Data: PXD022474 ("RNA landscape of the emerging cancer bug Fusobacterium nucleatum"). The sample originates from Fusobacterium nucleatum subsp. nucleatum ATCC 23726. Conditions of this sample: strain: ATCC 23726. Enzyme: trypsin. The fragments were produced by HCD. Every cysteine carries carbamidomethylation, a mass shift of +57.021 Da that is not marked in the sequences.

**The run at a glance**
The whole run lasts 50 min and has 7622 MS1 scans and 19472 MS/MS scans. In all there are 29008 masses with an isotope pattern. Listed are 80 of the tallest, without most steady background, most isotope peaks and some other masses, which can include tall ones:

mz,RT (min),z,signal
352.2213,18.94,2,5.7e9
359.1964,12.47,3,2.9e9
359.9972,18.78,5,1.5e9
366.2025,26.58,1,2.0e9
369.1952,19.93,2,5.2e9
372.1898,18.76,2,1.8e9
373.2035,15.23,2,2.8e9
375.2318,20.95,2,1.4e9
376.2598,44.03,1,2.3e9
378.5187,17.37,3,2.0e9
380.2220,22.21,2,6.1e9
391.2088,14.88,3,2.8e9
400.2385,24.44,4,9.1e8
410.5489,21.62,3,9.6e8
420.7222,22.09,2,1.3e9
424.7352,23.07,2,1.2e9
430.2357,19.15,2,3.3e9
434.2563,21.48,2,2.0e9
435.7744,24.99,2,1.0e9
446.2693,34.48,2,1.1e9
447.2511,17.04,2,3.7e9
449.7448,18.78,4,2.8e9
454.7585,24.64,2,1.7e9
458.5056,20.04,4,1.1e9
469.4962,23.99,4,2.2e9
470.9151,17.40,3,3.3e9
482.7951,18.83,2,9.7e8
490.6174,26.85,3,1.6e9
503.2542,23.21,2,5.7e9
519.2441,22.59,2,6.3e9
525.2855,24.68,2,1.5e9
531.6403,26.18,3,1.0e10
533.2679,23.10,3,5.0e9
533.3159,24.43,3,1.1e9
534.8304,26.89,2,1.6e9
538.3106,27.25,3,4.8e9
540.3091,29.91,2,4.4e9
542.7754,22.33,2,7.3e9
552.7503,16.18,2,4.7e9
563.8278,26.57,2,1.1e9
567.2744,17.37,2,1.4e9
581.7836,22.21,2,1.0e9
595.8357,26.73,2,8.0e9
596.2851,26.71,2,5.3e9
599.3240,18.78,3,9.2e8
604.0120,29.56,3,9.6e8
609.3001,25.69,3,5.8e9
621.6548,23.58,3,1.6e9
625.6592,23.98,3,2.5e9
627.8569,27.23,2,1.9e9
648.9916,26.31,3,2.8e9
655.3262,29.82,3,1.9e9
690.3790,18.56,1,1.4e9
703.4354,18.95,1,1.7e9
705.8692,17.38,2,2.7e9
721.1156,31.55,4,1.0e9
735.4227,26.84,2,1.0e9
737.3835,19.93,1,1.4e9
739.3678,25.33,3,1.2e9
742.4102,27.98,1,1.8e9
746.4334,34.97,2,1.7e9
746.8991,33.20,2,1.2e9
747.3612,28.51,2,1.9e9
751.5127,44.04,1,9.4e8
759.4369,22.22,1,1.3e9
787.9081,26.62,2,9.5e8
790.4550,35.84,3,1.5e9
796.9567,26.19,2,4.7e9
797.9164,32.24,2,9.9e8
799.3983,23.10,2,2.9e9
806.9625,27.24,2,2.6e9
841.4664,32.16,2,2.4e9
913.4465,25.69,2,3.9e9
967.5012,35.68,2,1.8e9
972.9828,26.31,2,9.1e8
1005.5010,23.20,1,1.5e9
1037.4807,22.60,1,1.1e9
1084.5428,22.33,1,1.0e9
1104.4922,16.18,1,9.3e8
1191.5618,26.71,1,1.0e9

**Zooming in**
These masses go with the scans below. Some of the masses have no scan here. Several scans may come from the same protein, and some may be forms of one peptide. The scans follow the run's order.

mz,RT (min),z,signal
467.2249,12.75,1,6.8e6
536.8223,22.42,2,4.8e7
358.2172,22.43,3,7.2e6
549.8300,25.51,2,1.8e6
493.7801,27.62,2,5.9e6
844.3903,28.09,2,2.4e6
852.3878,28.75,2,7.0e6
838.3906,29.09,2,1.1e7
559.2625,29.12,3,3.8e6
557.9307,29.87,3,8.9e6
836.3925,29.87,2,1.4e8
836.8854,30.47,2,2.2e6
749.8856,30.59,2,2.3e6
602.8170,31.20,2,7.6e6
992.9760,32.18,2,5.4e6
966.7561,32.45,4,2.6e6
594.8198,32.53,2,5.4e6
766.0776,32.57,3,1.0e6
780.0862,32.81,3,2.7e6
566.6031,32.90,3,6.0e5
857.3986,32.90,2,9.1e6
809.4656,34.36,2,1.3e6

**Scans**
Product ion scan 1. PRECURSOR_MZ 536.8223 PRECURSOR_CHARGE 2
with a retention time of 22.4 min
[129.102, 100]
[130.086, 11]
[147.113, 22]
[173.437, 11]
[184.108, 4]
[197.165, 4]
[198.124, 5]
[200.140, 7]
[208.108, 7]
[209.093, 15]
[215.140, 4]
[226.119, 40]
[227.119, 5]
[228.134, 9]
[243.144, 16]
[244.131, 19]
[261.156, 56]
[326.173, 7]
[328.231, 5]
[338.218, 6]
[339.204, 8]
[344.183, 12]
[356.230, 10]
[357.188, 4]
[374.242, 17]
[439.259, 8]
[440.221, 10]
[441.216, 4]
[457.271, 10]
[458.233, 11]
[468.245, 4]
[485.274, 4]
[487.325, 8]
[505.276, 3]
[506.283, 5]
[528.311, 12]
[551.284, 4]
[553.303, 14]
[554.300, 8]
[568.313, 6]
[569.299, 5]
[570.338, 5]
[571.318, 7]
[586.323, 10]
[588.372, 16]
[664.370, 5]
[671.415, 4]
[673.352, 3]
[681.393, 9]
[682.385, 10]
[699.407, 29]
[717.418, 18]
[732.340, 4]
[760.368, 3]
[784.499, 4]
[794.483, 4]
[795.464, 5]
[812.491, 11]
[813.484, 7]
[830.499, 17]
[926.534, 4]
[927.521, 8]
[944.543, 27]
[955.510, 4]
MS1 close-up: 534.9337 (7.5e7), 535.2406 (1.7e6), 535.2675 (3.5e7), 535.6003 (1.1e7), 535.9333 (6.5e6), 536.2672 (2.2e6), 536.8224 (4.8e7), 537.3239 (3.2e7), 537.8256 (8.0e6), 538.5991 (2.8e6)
Peaks accounted for: {"147.113": "y1", "261.156": "y2", "374.242": "y3", "487.325": "y4", "588.372": "y5", "717.418": "y6", "830.499": "y7", "944.543": "y8", "243.144": "b2", "356.230": "b3", "485.274": "b4", "586.323": "b5", "699.407": "b6", "812.491": "b7", "926.534": "b8", "129.102": "y1-H2O", "130.086": "y1-NH3", "244.131": "y2-NH3", "927.521": "y8-NH3", "226.119": "b2-NH3", "338.218": "b3-H2O", "339.204": "b3-NH3", "468.245": "b4-NH3", "568.313": "b5-H2O", "569.299": "b5-NH3", "681.393": "b6-H2O", "682.385": "b6-NH3", "794.483": "b7-H2O", "795.464": "b7-NH3", "328.231": "a3", "671.415": "a6", "784.499": "a7", "528.311": "parent-NH3^2+", "200.140": "int(NI-CO)", "215.140": "int(TL)", "228.134": "int(NI)", "326.173": "int(IET-H2O)", "344.183": "int(IET)", "457.271": "int(IETL)"}
ID: KNIETLINK (almost certain, 99%)

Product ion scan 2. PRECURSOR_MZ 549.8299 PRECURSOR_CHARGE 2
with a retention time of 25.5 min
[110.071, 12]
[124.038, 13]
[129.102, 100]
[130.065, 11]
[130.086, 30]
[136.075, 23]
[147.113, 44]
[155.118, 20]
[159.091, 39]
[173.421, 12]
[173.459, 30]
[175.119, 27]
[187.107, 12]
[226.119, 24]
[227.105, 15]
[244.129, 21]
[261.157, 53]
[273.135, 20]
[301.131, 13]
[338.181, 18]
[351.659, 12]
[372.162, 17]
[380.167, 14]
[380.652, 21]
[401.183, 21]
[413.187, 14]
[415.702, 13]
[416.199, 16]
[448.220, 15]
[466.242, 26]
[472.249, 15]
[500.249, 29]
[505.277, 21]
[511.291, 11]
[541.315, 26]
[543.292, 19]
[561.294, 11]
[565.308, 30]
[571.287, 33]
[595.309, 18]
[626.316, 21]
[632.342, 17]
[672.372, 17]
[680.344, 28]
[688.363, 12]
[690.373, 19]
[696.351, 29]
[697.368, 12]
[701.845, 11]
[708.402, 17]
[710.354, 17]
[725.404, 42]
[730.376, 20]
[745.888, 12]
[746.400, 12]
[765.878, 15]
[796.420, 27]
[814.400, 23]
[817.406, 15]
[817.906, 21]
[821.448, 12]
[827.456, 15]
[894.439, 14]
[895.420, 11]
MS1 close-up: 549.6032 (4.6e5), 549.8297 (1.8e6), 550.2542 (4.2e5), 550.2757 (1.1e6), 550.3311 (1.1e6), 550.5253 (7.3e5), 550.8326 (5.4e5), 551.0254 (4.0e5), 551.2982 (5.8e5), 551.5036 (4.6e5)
Peaks accounted for: {"147.113": "y1", "261.157": "y2", "155.118": "b1", "511.291": "b4", "129.102": "y1-H2O", "130.086": "y1-NH3", "244.129": "y2-NH3", "595.309": "b5-NH3", "708.402": "b6-NH3", "541.315": "parent-NH3^2+"}
ID: [Delta:H(2)C(2)]-KNIETLINK (less likely, 25%)

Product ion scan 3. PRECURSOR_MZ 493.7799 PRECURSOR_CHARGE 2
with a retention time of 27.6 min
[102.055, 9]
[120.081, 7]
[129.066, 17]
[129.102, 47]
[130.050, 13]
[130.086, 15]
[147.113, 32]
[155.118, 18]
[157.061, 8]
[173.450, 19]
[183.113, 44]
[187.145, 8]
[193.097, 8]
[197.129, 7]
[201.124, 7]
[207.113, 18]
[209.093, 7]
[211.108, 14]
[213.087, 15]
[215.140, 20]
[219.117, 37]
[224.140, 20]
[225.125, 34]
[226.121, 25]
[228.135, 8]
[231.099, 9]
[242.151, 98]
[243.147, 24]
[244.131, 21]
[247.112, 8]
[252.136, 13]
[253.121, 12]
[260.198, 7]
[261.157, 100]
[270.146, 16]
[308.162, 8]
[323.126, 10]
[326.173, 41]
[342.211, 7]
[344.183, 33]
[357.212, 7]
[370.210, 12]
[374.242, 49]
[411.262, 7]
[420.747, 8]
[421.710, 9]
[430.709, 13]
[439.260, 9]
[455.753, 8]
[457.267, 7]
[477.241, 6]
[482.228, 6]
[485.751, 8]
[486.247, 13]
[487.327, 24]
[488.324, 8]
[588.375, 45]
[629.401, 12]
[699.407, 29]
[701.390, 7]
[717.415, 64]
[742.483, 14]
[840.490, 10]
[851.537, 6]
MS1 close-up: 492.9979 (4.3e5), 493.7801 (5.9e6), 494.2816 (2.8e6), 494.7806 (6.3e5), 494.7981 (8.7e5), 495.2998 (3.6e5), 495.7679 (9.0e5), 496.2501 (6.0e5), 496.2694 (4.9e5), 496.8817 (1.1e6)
Relative to scan 1, this peptide measures about 86.08 Da lighter. Shared peaks include scan 1's y1, y2, y3, y4, y5 and y6. Shifted by that mass: that scan's b2 to 157.061 (b1 here), b3 to 270.146 (b2 here).
Peaks accounted for: {"147.113": "y1", "261.157": "y2", "374.242": "y3", "487.327": "y4", "588.375": "y5", "717.415": "y6", "157.061": "b1", "270.146": "b2", "129.102": "y1-H2O", "130.086": "y1-NH3", "243.147": "y2-H2O", "244.131": "y2-NH3", "357.212": "y3-NH3", "699.407": "y6-H2O", "252.136": "b2-H2O", "253.121": "b2-NH3", "482.228": "b4-H2O", "129.066": "a1", "242.151": "a2", "187.145": "int(TL-CO)", "197.129": "int(TL-H2O)", "213.087": "int(ET-H2O)", "215.140": "int(TL)", "228.135": "int(IN)", "231.099": "int(ET)", "326.173": "int(IET-H2O)", "344.183": "int(IET)", "457.267": "int(IETL)", "102.055": "imm E"}
ID: [Acetyl]-NIETLINK (highly likely, 85%)

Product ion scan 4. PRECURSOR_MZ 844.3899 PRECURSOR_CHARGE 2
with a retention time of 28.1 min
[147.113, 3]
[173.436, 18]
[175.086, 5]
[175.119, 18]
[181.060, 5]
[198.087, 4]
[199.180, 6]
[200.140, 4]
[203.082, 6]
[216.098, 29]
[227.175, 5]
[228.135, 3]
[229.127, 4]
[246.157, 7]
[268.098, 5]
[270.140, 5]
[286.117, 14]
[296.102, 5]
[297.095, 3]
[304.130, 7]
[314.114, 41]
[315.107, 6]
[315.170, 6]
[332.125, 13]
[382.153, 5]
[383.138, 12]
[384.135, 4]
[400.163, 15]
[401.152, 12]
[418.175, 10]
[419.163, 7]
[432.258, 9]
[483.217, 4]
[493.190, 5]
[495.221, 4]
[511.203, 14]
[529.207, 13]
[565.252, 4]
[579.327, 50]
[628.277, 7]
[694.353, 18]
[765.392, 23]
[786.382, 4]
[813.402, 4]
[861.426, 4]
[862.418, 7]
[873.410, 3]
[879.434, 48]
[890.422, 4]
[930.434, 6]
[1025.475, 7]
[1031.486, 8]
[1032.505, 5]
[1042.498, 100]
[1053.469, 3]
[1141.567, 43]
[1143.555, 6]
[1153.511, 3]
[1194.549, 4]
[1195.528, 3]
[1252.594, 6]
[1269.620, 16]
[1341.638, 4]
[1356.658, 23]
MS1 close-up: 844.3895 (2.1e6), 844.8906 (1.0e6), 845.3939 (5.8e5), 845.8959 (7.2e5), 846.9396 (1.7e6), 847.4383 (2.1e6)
Peaks accounted for: {"175.119": "y1", "246.157": "y2", "432.258": "y4", "579.327": "y5", "694.353": "y6", "765.392": "y7", "879.434": "y8", "1042.498": "y9", "1141.567": "y10", "1269.620": "y11", "1356.658": "y12", "332.125": "b2", "861.426": "y8-H2O", "1025.475": "y9-NH3", "1252.594": "y11-NH3", "314.114": "b2-H2O", "529.207": "b4-H2O", "628.277": "b5-H2O", "304.130": "a2", "198.087": "int(SQ-H2O)", "200.140": "int(QV-CO)", "216.098": "int(SQ)", "228.135": "int(QV)", "315.170": "int(SQV)", "400.163": "int(W[Oxidation]SQ-H2O)", "418.175": "int(W[Oxidation]SQ)"}
ID: EW[Oxidation]SQVYNADFSVAR (more likely than not, 75%)

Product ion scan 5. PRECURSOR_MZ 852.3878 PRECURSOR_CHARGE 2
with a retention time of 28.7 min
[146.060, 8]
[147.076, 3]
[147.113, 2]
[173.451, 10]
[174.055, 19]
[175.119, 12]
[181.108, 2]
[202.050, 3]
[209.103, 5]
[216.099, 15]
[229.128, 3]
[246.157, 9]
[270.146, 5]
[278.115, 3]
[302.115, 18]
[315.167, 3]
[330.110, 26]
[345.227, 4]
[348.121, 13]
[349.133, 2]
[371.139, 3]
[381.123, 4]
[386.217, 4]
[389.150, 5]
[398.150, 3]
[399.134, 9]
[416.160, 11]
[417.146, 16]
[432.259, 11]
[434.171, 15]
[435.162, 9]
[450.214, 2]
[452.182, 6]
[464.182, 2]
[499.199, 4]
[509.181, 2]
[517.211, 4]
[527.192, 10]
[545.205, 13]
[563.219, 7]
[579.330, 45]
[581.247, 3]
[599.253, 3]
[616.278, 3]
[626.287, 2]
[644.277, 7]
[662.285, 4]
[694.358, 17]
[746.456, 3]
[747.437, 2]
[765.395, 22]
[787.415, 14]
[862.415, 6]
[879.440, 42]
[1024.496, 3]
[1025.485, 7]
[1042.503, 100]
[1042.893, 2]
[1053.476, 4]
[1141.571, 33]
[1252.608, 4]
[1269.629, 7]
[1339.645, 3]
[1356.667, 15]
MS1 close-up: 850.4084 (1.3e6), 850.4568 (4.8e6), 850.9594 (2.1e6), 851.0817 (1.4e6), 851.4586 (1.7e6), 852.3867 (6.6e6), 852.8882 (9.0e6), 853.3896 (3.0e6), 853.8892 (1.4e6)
Peaks accounted for: {"175.119": "y1", "246.157": "y2", "345.227": "y3", "432.259": "y4", "579.330": "y5", "694.358": "y6", "765.395": "y7", "879.440": "y8", "1042.503": "y9", "1141.571": "y10", "1269.629": "y11", "1356.667": "y12", "348.121": "b2", "563.219": "b4", "662.285": "b5", "229.128": "y2-NH3", "862.415": "y8-NH3", "1024.496": "y9-H2O", "1025.485": "y9-NH3", "1252.608": "y11-NH3", "1339.645": "y12-NH3", "330.110": "b2-H2O", "417.146": "b3-H2O", "545.205": "b4-H2O", "644.277": "b5-H2O", "216.099": "int(SQ)", "278.115": "int(YN)", "315.167": "int(SQV)", "416.160": "int(W[Dioxidation]SQ-H2O)", "434.171": "int(W[Dioxidation]SQ)", "464.182": "int(YNAD)"}
ID: EW[Dioxidation]SQVYNADFSVAR (highly likely, 90%)

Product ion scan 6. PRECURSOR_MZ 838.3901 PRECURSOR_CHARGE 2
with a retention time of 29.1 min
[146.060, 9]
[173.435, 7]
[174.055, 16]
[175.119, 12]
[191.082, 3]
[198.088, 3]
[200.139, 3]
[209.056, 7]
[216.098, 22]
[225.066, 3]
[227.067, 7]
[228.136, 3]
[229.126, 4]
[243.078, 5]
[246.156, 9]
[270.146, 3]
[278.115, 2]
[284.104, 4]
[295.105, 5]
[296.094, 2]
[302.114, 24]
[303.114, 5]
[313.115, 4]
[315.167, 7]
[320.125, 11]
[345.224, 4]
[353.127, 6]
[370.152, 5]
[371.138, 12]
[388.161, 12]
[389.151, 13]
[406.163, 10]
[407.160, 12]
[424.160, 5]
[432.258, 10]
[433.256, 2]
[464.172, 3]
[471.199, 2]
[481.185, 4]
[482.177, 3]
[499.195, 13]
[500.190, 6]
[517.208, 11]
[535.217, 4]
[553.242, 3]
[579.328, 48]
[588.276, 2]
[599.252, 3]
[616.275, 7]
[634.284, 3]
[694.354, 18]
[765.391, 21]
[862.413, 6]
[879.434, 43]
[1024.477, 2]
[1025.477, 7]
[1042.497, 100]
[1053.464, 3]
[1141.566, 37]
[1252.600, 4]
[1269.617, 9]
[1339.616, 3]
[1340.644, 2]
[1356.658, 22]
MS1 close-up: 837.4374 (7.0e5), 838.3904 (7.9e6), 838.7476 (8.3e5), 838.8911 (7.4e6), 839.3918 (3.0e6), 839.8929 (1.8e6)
Against scan 5, the neutral mass is about 28.00 Da lighter. Shared peaks include scan 5's y5, y6, y7, y8, y9, y10, y11 and y12. Moved by the same mass: scan 5's b2 to 320.125, b4 to 535.217, b5 to 634.284.
Peaks accounted for: {"175.119": "y1", "246.156": "y2", "345.224": "y3", "432.258": "y4", "579.328": "y5", "694.354": "y6", "765.391": "y7", "879.434": "y8", "1042.497": "y9", "1141.566": "y10", "1269.617": "y11", "1356.658": "y12", "320.125": "b2", "407.160": "b3", "535.217": "b4", "634.284": "b5", "862.413": "y8-NH3", "1025.477": "y9-NH3", "1252.600": "y11-NH3", "302.114": "b2-H2O", "389.151": "b3-H2O", "517.208": "b4-H2O", "616.275": "b5-H2O", "198.088": "int(SQ-H2O)", "200.139": "int(QV-CO)", "216.098": "int(SQ)", "228.136": "int(QV)", "278.115": "int(W[Trp->Kynurenin]S)", "315.167": "int(SQV)"}
ID: EW[Trp->Kynurenin]SQVYNADFSVAR (highly likely, 90%)

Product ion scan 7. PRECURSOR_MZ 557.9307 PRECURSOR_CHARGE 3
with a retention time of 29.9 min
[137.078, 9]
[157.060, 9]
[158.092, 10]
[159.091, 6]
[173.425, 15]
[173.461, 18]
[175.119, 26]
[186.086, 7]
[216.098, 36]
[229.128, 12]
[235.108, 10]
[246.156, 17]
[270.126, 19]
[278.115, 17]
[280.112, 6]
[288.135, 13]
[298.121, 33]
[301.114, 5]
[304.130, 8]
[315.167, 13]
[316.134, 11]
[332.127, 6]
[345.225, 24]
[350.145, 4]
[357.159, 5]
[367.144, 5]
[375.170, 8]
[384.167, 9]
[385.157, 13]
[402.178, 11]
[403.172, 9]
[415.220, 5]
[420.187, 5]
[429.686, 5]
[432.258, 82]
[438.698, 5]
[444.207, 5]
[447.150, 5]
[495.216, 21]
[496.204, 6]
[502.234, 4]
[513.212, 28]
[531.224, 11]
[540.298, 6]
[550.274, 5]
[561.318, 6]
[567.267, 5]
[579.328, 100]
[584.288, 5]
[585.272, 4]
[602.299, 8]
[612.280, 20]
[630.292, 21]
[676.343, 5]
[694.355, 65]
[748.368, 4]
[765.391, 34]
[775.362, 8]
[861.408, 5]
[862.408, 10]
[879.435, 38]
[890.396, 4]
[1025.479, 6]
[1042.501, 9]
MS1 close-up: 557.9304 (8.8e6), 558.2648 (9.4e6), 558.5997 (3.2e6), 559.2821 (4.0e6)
Relative to scan 6, this peptide measures about 4.00 Da lighter. Recurring here: scan 6's y2, y3, y4, y5, y6, y7, y8 and y9. Shifted by that mass: scan 6's b2 to 316.134, b4 to 531.224, b5 to 630.292.
Peaks accounted for: {"175.119": "y1", "246.156": "y2", "345.225": "y3", "432.258": "y4", "579.328": "y5", "694.355": "y6", "765.391": "y7", "879.435": "y8", "1042.501": "y9", "316.134": "b2", "531.224": "b4", "630.292": "b5", "158.092": "y1-NH3", "229.128": "y2-NH3", "561.318": "y5-H2O", "676.343": "y6-H2O", "748.368": "y7-NH3", "862.408": "y8-NH3", "1025.479": "y9-NH3", "298.121": "b2-H2O", "513.212": "b4-H2O", "612.280": "b5-H2O", "288.135": "a2", "375.170": "a3", "602.299": "a5", "186.086": "int(NA)", "216.098": "int(SQ)", "235.108": "int(FS)", "278.115": "int(YN)", "301.114": "int(NAD)", "315.167": "int(SQV)", "384.167": "int(WSQ-H2O)", "402.178": "int(WSQ)", "159.091": "imm W"}
ID: EWSQVYNADFSVAR (almost certain, 99%)

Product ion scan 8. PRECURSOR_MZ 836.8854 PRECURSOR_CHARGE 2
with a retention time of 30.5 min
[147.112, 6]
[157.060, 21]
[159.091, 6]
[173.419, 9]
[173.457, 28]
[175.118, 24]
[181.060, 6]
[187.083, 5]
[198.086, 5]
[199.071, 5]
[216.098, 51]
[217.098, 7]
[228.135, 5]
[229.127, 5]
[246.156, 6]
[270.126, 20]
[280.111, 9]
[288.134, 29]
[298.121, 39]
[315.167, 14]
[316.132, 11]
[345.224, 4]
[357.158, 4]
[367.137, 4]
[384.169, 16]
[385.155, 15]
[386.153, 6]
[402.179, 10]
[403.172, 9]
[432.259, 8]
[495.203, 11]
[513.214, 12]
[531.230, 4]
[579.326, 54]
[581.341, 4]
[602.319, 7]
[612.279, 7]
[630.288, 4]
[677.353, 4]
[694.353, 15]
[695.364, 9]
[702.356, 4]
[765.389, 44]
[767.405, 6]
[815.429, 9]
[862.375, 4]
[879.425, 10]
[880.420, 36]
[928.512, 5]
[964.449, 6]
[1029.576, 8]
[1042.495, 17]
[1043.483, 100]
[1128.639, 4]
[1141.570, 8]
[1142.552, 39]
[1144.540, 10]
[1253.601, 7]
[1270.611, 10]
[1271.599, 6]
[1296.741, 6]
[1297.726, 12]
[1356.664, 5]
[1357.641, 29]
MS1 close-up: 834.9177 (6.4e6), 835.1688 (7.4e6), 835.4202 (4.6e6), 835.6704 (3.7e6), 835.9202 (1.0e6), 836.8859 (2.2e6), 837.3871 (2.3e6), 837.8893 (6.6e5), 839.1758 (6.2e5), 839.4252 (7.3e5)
Against scan 7, this peptide measures about 0.99 Da heavier. The peaks in common include scan 7's b5, y1, y2, y3, y4, y5, y6 and y7. Moved by the same mass: scan 7's y8 to 880.420, y9 to 1043.483.
Peaks accounted for: {"175.118": "y1", "246.156": "y2", "345.224": "y3", "432.259": "y4", "579.326": "y5", "694.353": "y6", "765.389": "y7", "880.420": "y8", "1043.483": "y9", "1142.552": "y10", "1270.611": "y11", "1357.641": "y12", "316.132": "b2", "531.230": "b4", "630.288": "b5", "229.127": "y2-NH3", "1253.601": "y11-NH3", "298.121": "b2-H2O", "385.155": "b3-H2O", "513.214": "b4-H2O", "612.279": "b5-H2O", "288.134": "a2", "198.086": "int(SQ-H2O)", "216.098": "int(SQ)", "228.135": "int(QV)", "315.167": "int(SQV)", "384.169": "int(WSQ-H2O)", "402.179": "int(WSQ)", "159.091": "imm W"}
ID: EWSQVYN[Deamidated]ADFSVAR (almost certain, 99%)

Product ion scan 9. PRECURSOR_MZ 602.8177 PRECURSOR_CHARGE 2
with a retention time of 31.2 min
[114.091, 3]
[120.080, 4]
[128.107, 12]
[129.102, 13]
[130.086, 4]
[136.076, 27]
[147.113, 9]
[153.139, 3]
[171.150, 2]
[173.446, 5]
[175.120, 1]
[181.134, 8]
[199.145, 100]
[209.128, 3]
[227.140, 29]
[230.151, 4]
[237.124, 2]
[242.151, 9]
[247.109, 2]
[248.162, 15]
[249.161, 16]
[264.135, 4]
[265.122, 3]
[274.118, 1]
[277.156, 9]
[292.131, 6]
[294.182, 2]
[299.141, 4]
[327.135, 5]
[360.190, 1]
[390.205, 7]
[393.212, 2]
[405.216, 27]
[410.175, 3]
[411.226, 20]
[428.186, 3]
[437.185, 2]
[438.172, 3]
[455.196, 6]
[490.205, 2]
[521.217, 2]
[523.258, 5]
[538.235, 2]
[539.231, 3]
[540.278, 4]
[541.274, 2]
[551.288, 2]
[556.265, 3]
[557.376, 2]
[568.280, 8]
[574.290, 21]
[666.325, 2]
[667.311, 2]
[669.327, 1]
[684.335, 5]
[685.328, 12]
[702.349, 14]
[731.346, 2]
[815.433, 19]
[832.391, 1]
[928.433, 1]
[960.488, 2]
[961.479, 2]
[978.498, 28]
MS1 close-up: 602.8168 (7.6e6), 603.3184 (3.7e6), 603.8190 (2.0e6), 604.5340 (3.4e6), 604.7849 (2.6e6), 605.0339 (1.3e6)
Peaks accounted for: {"147.113": "y1", "248.162": "y2", "411.226": "y3", "574.290": "y4", "702.349": "y5", "815.433": "y6", "978.498": "y7", "227.140": "b2", "390.205": "b3", "129.102": "y1-H2O", "130.086": "y1-NH3", "230.151": "y2-H2O", "393.212": "y3-H2O", "684.335": "y5-H2O", "685.328": "y5-NH3", "960.488": "y7-H2O", "961.479": "y7-NH3", "209.128": "b2-H2O", "199.145": "a2", "242.151": "int(LQ)", "249.161": "int(IY-CO)", "264.135": "int(QY-CO)", "277.156": "int(IY)", "292.131": "int(QY)", "299.141": "int(YY-CO)", "327.135": "int(YY)", "405.216": "int(YLQ)", "410.175": "int(YYT-H2O)", "428.186": "int(YYT)", "455.196": "int(QYY)", "568.280": "int(YLQY)", "136.076": "imm Y"}
ID: [Acetyl]-AIYLQYYTK (more likely than not, 80%)

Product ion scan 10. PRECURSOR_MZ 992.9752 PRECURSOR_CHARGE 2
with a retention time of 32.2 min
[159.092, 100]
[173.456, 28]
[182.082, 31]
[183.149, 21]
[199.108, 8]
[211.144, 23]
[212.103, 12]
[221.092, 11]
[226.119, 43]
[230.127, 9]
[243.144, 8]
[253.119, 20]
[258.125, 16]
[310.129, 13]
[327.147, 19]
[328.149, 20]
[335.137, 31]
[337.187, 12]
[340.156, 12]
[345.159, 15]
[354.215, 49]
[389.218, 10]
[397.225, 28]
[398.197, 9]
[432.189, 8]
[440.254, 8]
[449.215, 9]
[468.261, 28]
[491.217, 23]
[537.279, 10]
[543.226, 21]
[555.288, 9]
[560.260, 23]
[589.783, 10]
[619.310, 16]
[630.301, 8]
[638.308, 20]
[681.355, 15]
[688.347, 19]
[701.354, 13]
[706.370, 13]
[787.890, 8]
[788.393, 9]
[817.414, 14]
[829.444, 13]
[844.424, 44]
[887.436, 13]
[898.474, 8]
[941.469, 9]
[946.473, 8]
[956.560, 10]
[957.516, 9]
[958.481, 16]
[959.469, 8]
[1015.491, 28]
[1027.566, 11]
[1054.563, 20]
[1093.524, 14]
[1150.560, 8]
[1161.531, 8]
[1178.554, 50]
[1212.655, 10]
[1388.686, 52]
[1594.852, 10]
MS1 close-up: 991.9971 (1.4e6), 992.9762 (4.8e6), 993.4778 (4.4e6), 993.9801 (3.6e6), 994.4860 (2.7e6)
Peaks accounted for: {"182.082": "y1", "253.119": "y2", "340.156": "y3", "221.092": "b2", "335.137": "b3", "432.189": "b4", "560.260": "b5", "688.347": "b6", "1015.491": "b9", "1178.554": "b10", "589.783": "b10^2+", "638.308": "b11^2+", "1388.686": "b12", "787.890": "b13^2+", "817.414": "y14-NH3^2+", "543.226": "b5-NH3", "1161.531": "b10-NH3", "1150.560": "a10", "327.147": "int(WAS-H2O)", "328.149": "int(PTE)", "345.159": "int(WAS)", "354.215": "int(PQK)", "397.225": "int(PLW)", "468.261": "int(NPQK)", "491.217": "int(PTEY)", "681.355": "int(PQKPTE)", "701.354": "int(PTEYPL)", "159.092": "imm W", "788.393": "b13^2+ isotope"}
ID: YGNPQKPTEYPLWASAY (almost certain, 99%)

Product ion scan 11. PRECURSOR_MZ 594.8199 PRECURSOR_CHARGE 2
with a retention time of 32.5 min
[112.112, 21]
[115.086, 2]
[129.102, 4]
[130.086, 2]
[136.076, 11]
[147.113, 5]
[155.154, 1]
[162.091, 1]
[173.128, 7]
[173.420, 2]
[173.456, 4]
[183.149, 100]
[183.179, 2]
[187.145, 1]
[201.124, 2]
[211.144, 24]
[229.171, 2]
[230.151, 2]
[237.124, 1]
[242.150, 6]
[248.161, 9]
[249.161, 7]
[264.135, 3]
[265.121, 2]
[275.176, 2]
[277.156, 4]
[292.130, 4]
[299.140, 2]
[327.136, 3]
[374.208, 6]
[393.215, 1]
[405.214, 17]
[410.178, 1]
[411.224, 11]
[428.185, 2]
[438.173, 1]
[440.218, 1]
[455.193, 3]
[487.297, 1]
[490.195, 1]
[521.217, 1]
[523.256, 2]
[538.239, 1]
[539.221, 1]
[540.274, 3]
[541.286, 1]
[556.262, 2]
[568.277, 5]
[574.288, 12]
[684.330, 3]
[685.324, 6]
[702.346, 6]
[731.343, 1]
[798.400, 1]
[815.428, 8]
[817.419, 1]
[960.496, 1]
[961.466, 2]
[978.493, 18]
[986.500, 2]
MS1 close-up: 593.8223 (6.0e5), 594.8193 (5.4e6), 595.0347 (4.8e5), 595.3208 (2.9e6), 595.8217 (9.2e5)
Peaks accounted for: {"147.113": "y1", "248.161": "y2", "411.224": "y3", "574.288": "y4", "702.346": "y5", "815.428": "y6", "978.493": "y7", "211.144": "b2", "374.208": "b3", "487.297": "b4", "129.102": "y1-H2O", "130.086": "y1-NH3", "230.151": "y2-H2O", "393.215": "y3-H2O", "684.330": "y5-H2O", "685.324": "y5-NH3", "798.400": "y6-NH3", "961.466": "y7-NH3", "183.149": "a2", "242.150": "int(LQ)", "249.161": "int(IY-CO)", "264.135": "int(QY-CO)", "277.156": "int(IY)", "292.130": "int(QY)", "299.140": "int(YY-CO)", "327.136": "int(YY)", "405.214": "int(YLQ)", "428.185": "int(YYT)", "455.193": "int(QYY)", "568.277": "int(YLQY)", "136.076": "imm Y"}
ID: [Delta:H(2)C(2)]-AIYLQYYTK (highly likely, 85%)

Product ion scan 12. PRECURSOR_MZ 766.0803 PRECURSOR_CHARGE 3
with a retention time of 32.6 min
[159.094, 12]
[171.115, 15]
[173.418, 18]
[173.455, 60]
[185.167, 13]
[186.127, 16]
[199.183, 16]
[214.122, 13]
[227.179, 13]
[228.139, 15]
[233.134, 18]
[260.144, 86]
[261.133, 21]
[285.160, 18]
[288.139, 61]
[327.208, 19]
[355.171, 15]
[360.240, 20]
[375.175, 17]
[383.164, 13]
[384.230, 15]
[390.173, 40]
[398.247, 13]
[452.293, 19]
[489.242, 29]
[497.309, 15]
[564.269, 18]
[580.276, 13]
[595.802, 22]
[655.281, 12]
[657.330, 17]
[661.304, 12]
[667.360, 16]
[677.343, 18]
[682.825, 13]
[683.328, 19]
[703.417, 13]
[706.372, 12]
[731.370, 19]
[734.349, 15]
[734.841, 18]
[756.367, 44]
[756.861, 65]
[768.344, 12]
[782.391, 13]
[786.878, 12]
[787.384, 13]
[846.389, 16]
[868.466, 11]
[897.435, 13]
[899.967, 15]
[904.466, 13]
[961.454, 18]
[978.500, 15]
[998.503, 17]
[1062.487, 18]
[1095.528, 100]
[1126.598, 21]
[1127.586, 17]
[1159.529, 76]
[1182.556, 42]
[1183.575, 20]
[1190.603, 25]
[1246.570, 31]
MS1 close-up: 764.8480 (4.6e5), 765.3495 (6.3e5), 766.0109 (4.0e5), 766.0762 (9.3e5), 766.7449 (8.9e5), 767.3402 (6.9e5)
Peaks accounted for: {"360.240": "y3", "703.417": "y6", "787.384": "y14^2+", "171.115": "b2", "398.247": "b4", "497.309": "b5", "998.503": "y18-NH3^2+"}
ID: LGLNVLLVNGEPDQMTEIGRK (highly likely, 90%)

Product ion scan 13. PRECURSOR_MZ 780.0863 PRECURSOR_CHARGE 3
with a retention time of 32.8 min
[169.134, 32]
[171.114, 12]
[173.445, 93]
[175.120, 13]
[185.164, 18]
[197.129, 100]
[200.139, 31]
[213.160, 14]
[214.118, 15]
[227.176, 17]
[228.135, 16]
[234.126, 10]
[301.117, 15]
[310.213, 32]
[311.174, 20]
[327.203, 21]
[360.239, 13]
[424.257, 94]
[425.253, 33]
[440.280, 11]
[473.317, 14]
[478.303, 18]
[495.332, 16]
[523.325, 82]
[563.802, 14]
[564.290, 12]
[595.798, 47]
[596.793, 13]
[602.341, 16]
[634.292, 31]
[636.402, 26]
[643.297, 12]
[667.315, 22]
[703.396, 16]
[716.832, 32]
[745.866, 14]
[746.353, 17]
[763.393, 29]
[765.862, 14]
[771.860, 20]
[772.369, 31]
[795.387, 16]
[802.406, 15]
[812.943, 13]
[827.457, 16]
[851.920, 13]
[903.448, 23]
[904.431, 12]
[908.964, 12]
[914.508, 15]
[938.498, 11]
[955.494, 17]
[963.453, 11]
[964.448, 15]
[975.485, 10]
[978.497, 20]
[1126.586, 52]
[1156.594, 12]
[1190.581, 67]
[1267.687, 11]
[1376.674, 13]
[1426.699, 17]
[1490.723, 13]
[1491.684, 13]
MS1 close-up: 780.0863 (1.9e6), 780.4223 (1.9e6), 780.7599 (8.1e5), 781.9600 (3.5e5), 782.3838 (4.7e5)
Peaks accounted for: {"360.239": "y3", "473.317": "y4", "703.396": "y6", "978.497": "y8", "1190.581": "y10", "595.798": "y10^2+", "1376.674": "y12", "795.387": "y14^2+", "851.920": "y15^2+", "197.129": "b2", "310.213": "b3", "424.257": "b4", "523.325": "b5", "636.402": "b6", "914.508": "y8-CH4SO", "1126.586": "y10-CH4SO", "1426.699": "y13-CH4SO", "169.134": "a2", "495.332": "a5", "301.117": "int(NGE)", "327.203": "int(LNV)"}
ID: [Delta:H(2)C(2)]-LGLNVLLVNGEPDQM[Oxidation]TEIGRK (highly likely, 90%)

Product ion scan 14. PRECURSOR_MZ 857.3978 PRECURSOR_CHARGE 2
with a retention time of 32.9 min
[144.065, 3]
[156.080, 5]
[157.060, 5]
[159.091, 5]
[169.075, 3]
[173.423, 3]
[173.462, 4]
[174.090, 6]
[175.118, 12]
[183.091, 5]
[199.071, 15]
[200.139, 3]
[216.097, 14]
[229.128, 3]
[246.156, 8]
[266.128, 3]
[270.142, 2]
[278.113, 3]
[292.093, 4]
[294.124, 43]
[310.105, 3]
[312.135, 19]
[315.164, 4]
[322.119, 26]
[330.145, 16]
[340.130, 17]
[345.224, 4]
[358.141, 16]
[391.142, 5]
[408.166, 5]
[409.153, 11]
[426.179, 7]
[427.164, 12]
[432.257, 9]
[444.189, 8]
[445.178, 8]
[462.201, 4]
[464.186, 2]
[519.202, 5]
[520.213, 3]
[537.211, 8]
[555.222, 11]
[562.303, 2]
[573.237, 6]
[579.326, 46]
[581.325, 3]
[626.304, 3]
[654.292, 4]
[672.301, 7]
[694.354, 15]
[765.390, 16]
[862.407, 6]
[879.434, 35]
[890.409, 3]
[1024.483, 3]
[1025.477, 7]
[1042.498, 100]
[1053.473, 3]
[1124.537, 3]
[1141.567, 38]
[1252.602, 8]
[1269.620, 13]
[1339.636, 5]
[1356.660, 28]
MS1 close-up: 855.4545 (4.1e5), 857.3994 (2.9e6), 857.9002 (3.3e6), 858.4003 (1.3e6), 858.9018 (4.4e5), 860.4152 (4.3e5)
Relative to scan 7, this peptide measures about 42.01 Da heavier. The peaks in common include that scan's y2, y3, y4, y5, y6, y7, y8 and y9. Moved by the same mass: scan 7's b2 to 358.141, b4 to 573.237, b5 to 672.301.
Peaks accounted for: {"175.118": "y1", "246.156": "y2", "345.224": "y3", "432.257": "y4", "579.326": "y5", "694.354": "y6", "765.390": "y7", "879.434": "y8", "1042.498": "y9", "1141.567": "y10", "1269.620": "y11", "1356.660": "y12", "358.141": "b2", "445.178": "b3", "573.237": "b4", "672.301": "b5", "229.128": "y2-NH3", "562.303": "y5-NH3", "862.407": "y8-NH3", "1024.483": "y9-H2O", "1025.477": "y9-NH3", "1124.537": "y10-NH3", "1252.602": "y11-NH3", "1339.636": "y12-NH3", "340.130": "b2-H2O", "427.164": "b3-H2O", "555.222": "b4-H2O", "654.292": "b5-H2O", "144.065": "a1", "330.145": "a2", "216.097": "int(SQ)", "278.113": "int(YN)", "159.091": "imm W"}
ID: [Acetyl]-EWSQVYNADFSVAR (more likely than not, 80%)

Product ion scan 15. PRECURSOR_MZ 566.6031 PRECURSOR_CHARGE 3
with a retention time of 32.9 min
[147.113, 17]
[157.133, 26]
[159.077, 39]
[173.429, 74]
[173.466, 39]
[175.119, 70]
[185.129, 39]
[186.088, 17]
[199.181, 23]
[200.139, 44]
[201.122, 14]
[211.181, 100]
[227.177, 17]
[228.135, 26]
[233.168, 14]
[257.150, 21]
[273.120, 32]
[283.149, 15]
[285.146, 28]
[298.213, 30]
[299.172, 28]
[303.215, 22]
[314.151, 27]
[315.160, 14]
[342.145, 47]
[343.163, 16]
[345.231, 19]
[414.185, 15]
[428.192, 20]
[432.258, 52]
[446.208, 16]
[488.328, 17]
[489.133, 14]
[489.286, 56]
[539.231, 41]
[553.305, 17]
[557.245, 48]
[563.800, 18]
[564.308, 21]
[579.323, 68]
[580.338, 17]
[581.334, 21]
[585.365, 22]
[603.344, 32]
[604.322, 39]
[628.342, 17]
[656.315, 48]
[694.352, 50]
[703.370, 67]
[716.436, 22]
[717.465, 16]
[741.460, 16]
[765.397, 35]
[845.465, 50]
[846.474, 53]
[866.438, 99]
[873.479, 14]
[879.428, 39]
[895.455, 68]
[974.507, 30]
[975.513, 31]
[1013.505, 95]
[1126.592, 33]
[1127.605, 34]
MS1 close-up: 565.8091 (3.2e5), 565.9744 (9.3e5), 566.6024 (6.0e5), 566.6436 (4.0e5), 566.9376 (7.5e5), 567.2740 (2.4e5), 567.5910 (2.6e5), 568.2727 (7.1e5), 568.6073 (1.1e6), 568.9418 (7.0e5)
Against scan 7, this peptide measures about 26.02 Da heavier. Shared peaks include scan 7's y1, y3, y4, y5, y6, y7 and y8. Shifted by that mass: that scan's b2 to 342.145, b4 to 557.245, b5 to 656.315.
Peaks accounted for: {"175.119": "y1", "345.231": "y3", "432.258": "y4", "579.323": "y5", "694.352": "y6", "765.397": "y7", "879.428": "y8", "342.145": "b2", "557.245": "b4", "656.315": "b5", "539.231": "b4-H2O", "314.151": "a2"}
ID: [Delta:H(2)C(2)]-EWSQVYNADFSVAR (highly likely, 90%)

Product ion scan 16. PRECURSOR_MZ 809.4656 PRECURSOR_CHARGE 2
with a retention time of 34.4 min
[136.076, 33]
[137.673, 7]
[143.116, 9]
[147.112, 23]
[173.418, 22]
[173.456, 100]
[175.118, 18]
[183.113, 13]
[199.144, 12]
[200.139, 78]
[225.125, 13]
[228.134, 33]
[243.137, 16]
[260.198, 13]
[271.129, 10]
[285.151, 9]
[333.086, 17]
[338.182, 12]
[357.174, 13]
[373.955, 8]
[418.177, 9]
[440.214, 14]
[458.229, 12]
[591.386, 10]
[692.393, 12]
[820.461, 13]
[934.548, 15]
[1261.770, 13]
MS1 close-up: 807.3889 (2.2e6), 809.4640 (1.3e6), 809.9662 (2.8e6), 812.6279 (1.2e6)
Peaks accounted for: {"147.112": "y1", "260.198": "y2", "692.393": "y6", "934.548": "y8", "1261.770": "y11", "228.134": "b2", "357.174": "b3", "458.229": "b4", "440.214": "b4-H2O", "200.139": "a2"}
ID: NIETLINKGFDIIK (almost certain, 99%)

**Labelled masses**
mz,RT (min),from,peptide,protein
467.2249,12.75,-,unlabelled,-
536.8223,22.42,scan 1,KNIETLINK,N-acetyl sugar amidotransferase (D5RFF6)
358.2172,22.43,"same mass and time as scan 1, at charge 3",KNIETLINK,N-acetyl sugar amidotransferase (D5RFF6)
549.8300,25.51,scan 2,[Delta:H(2)C(2)]-KNIETLINK (only a guess),"N-acetyl sugar amidotransferase (D5RFF6), if the peptide is right"
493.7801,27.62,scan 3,[Acetyl]-NIETLINK,N-acetyl sugar amidotransferase (D5RFF6)
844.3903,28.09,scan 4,EW[Oxidation]SQVYNADFSVAR (uncertain),"N-acetyl sugar amidotransferase (D5RFF6), if the peptide is right"
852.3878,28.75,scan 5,EW[Dioxidation]SQVYNADFSVAR,N-acetyl sugar amidotransferase (D5RFF6)
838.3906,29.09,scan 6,EW[Trp->Kynurenin]SQVYNADFSVAR,N-acetyl sugar amidotransferase (D5RFF6)
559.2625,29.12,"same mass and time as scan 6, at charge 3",EW[Trp->Kynurenin]SQVYNADFSVAR,N-acetyl sugar amidotransferase (D5RFF6)
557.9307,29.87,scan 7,EWSQVYNADFSVAR,N-acetyl sugar amidotransferase (D5RFF6)
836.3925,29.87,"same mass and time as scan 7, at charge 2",EWSQVYNADFSVAR,N-acetyl sugar amidotransferase (D5RFF6)
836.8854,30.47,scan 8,EWSQVYN[Deamidated]ADFSVAR,N-acetyl sugar amidotransferase (D5RFF6)
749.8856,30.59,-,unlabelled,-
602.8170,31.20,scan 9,[Acetyl]-AIYLQYYTK (uncertain),"N-acetyl sugar amidotransferase (D5RFF6), if the peptide is right"
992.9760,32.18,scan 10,YGNPQKPTEYPLWASAY,N-acetyl sugar amidotransferase (D5RFF6)
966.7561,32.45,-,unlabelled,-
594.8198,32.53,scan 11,[Delta:H(2)C(2)]-AIYLQYYTK,N-acetyl sugar amidotransferase (D5RFF6)
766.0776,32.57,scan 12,LGLNVLLVNGEPDQMTEIGRK,N-acetyl sugar amidotransferase (D5RFF6)
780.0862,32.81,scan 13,[Delta:H(2)C(2)]-LGLNVLLVNGEPDQM[Oxidation]TEIGRK,N-acetyl sugar amidotransferase (D5RFF6)
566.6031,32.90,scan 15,[Delta:H(2)C(2)]-EWSQVYNADFSVAR,N-acetyl sugar amidotransferase (D5RFF6)
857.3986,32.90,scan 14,[Acetyl]-EWSQVYNADFSVAR (uncertain),"N-acetyl sugar amidotransferase (D5RFF6), if the peptide is right"
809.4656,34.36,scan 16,NIETLINKGFDIIK,N-acetyl sugar amidotransferase (D5RFF6)

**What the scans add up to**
- Scans 1, 3, 5, 6, 7, 8, 10, 11, 12, 13, 15 and 16: 7 peptides of N-acetyl sugar amidotransferase (HMPREF0397_1941, D5RFF6). These scans cover residues 83-117, 136-152 and 231-253 of its 374 residues. Scans 2, 4, 9 and 14 may belong here too.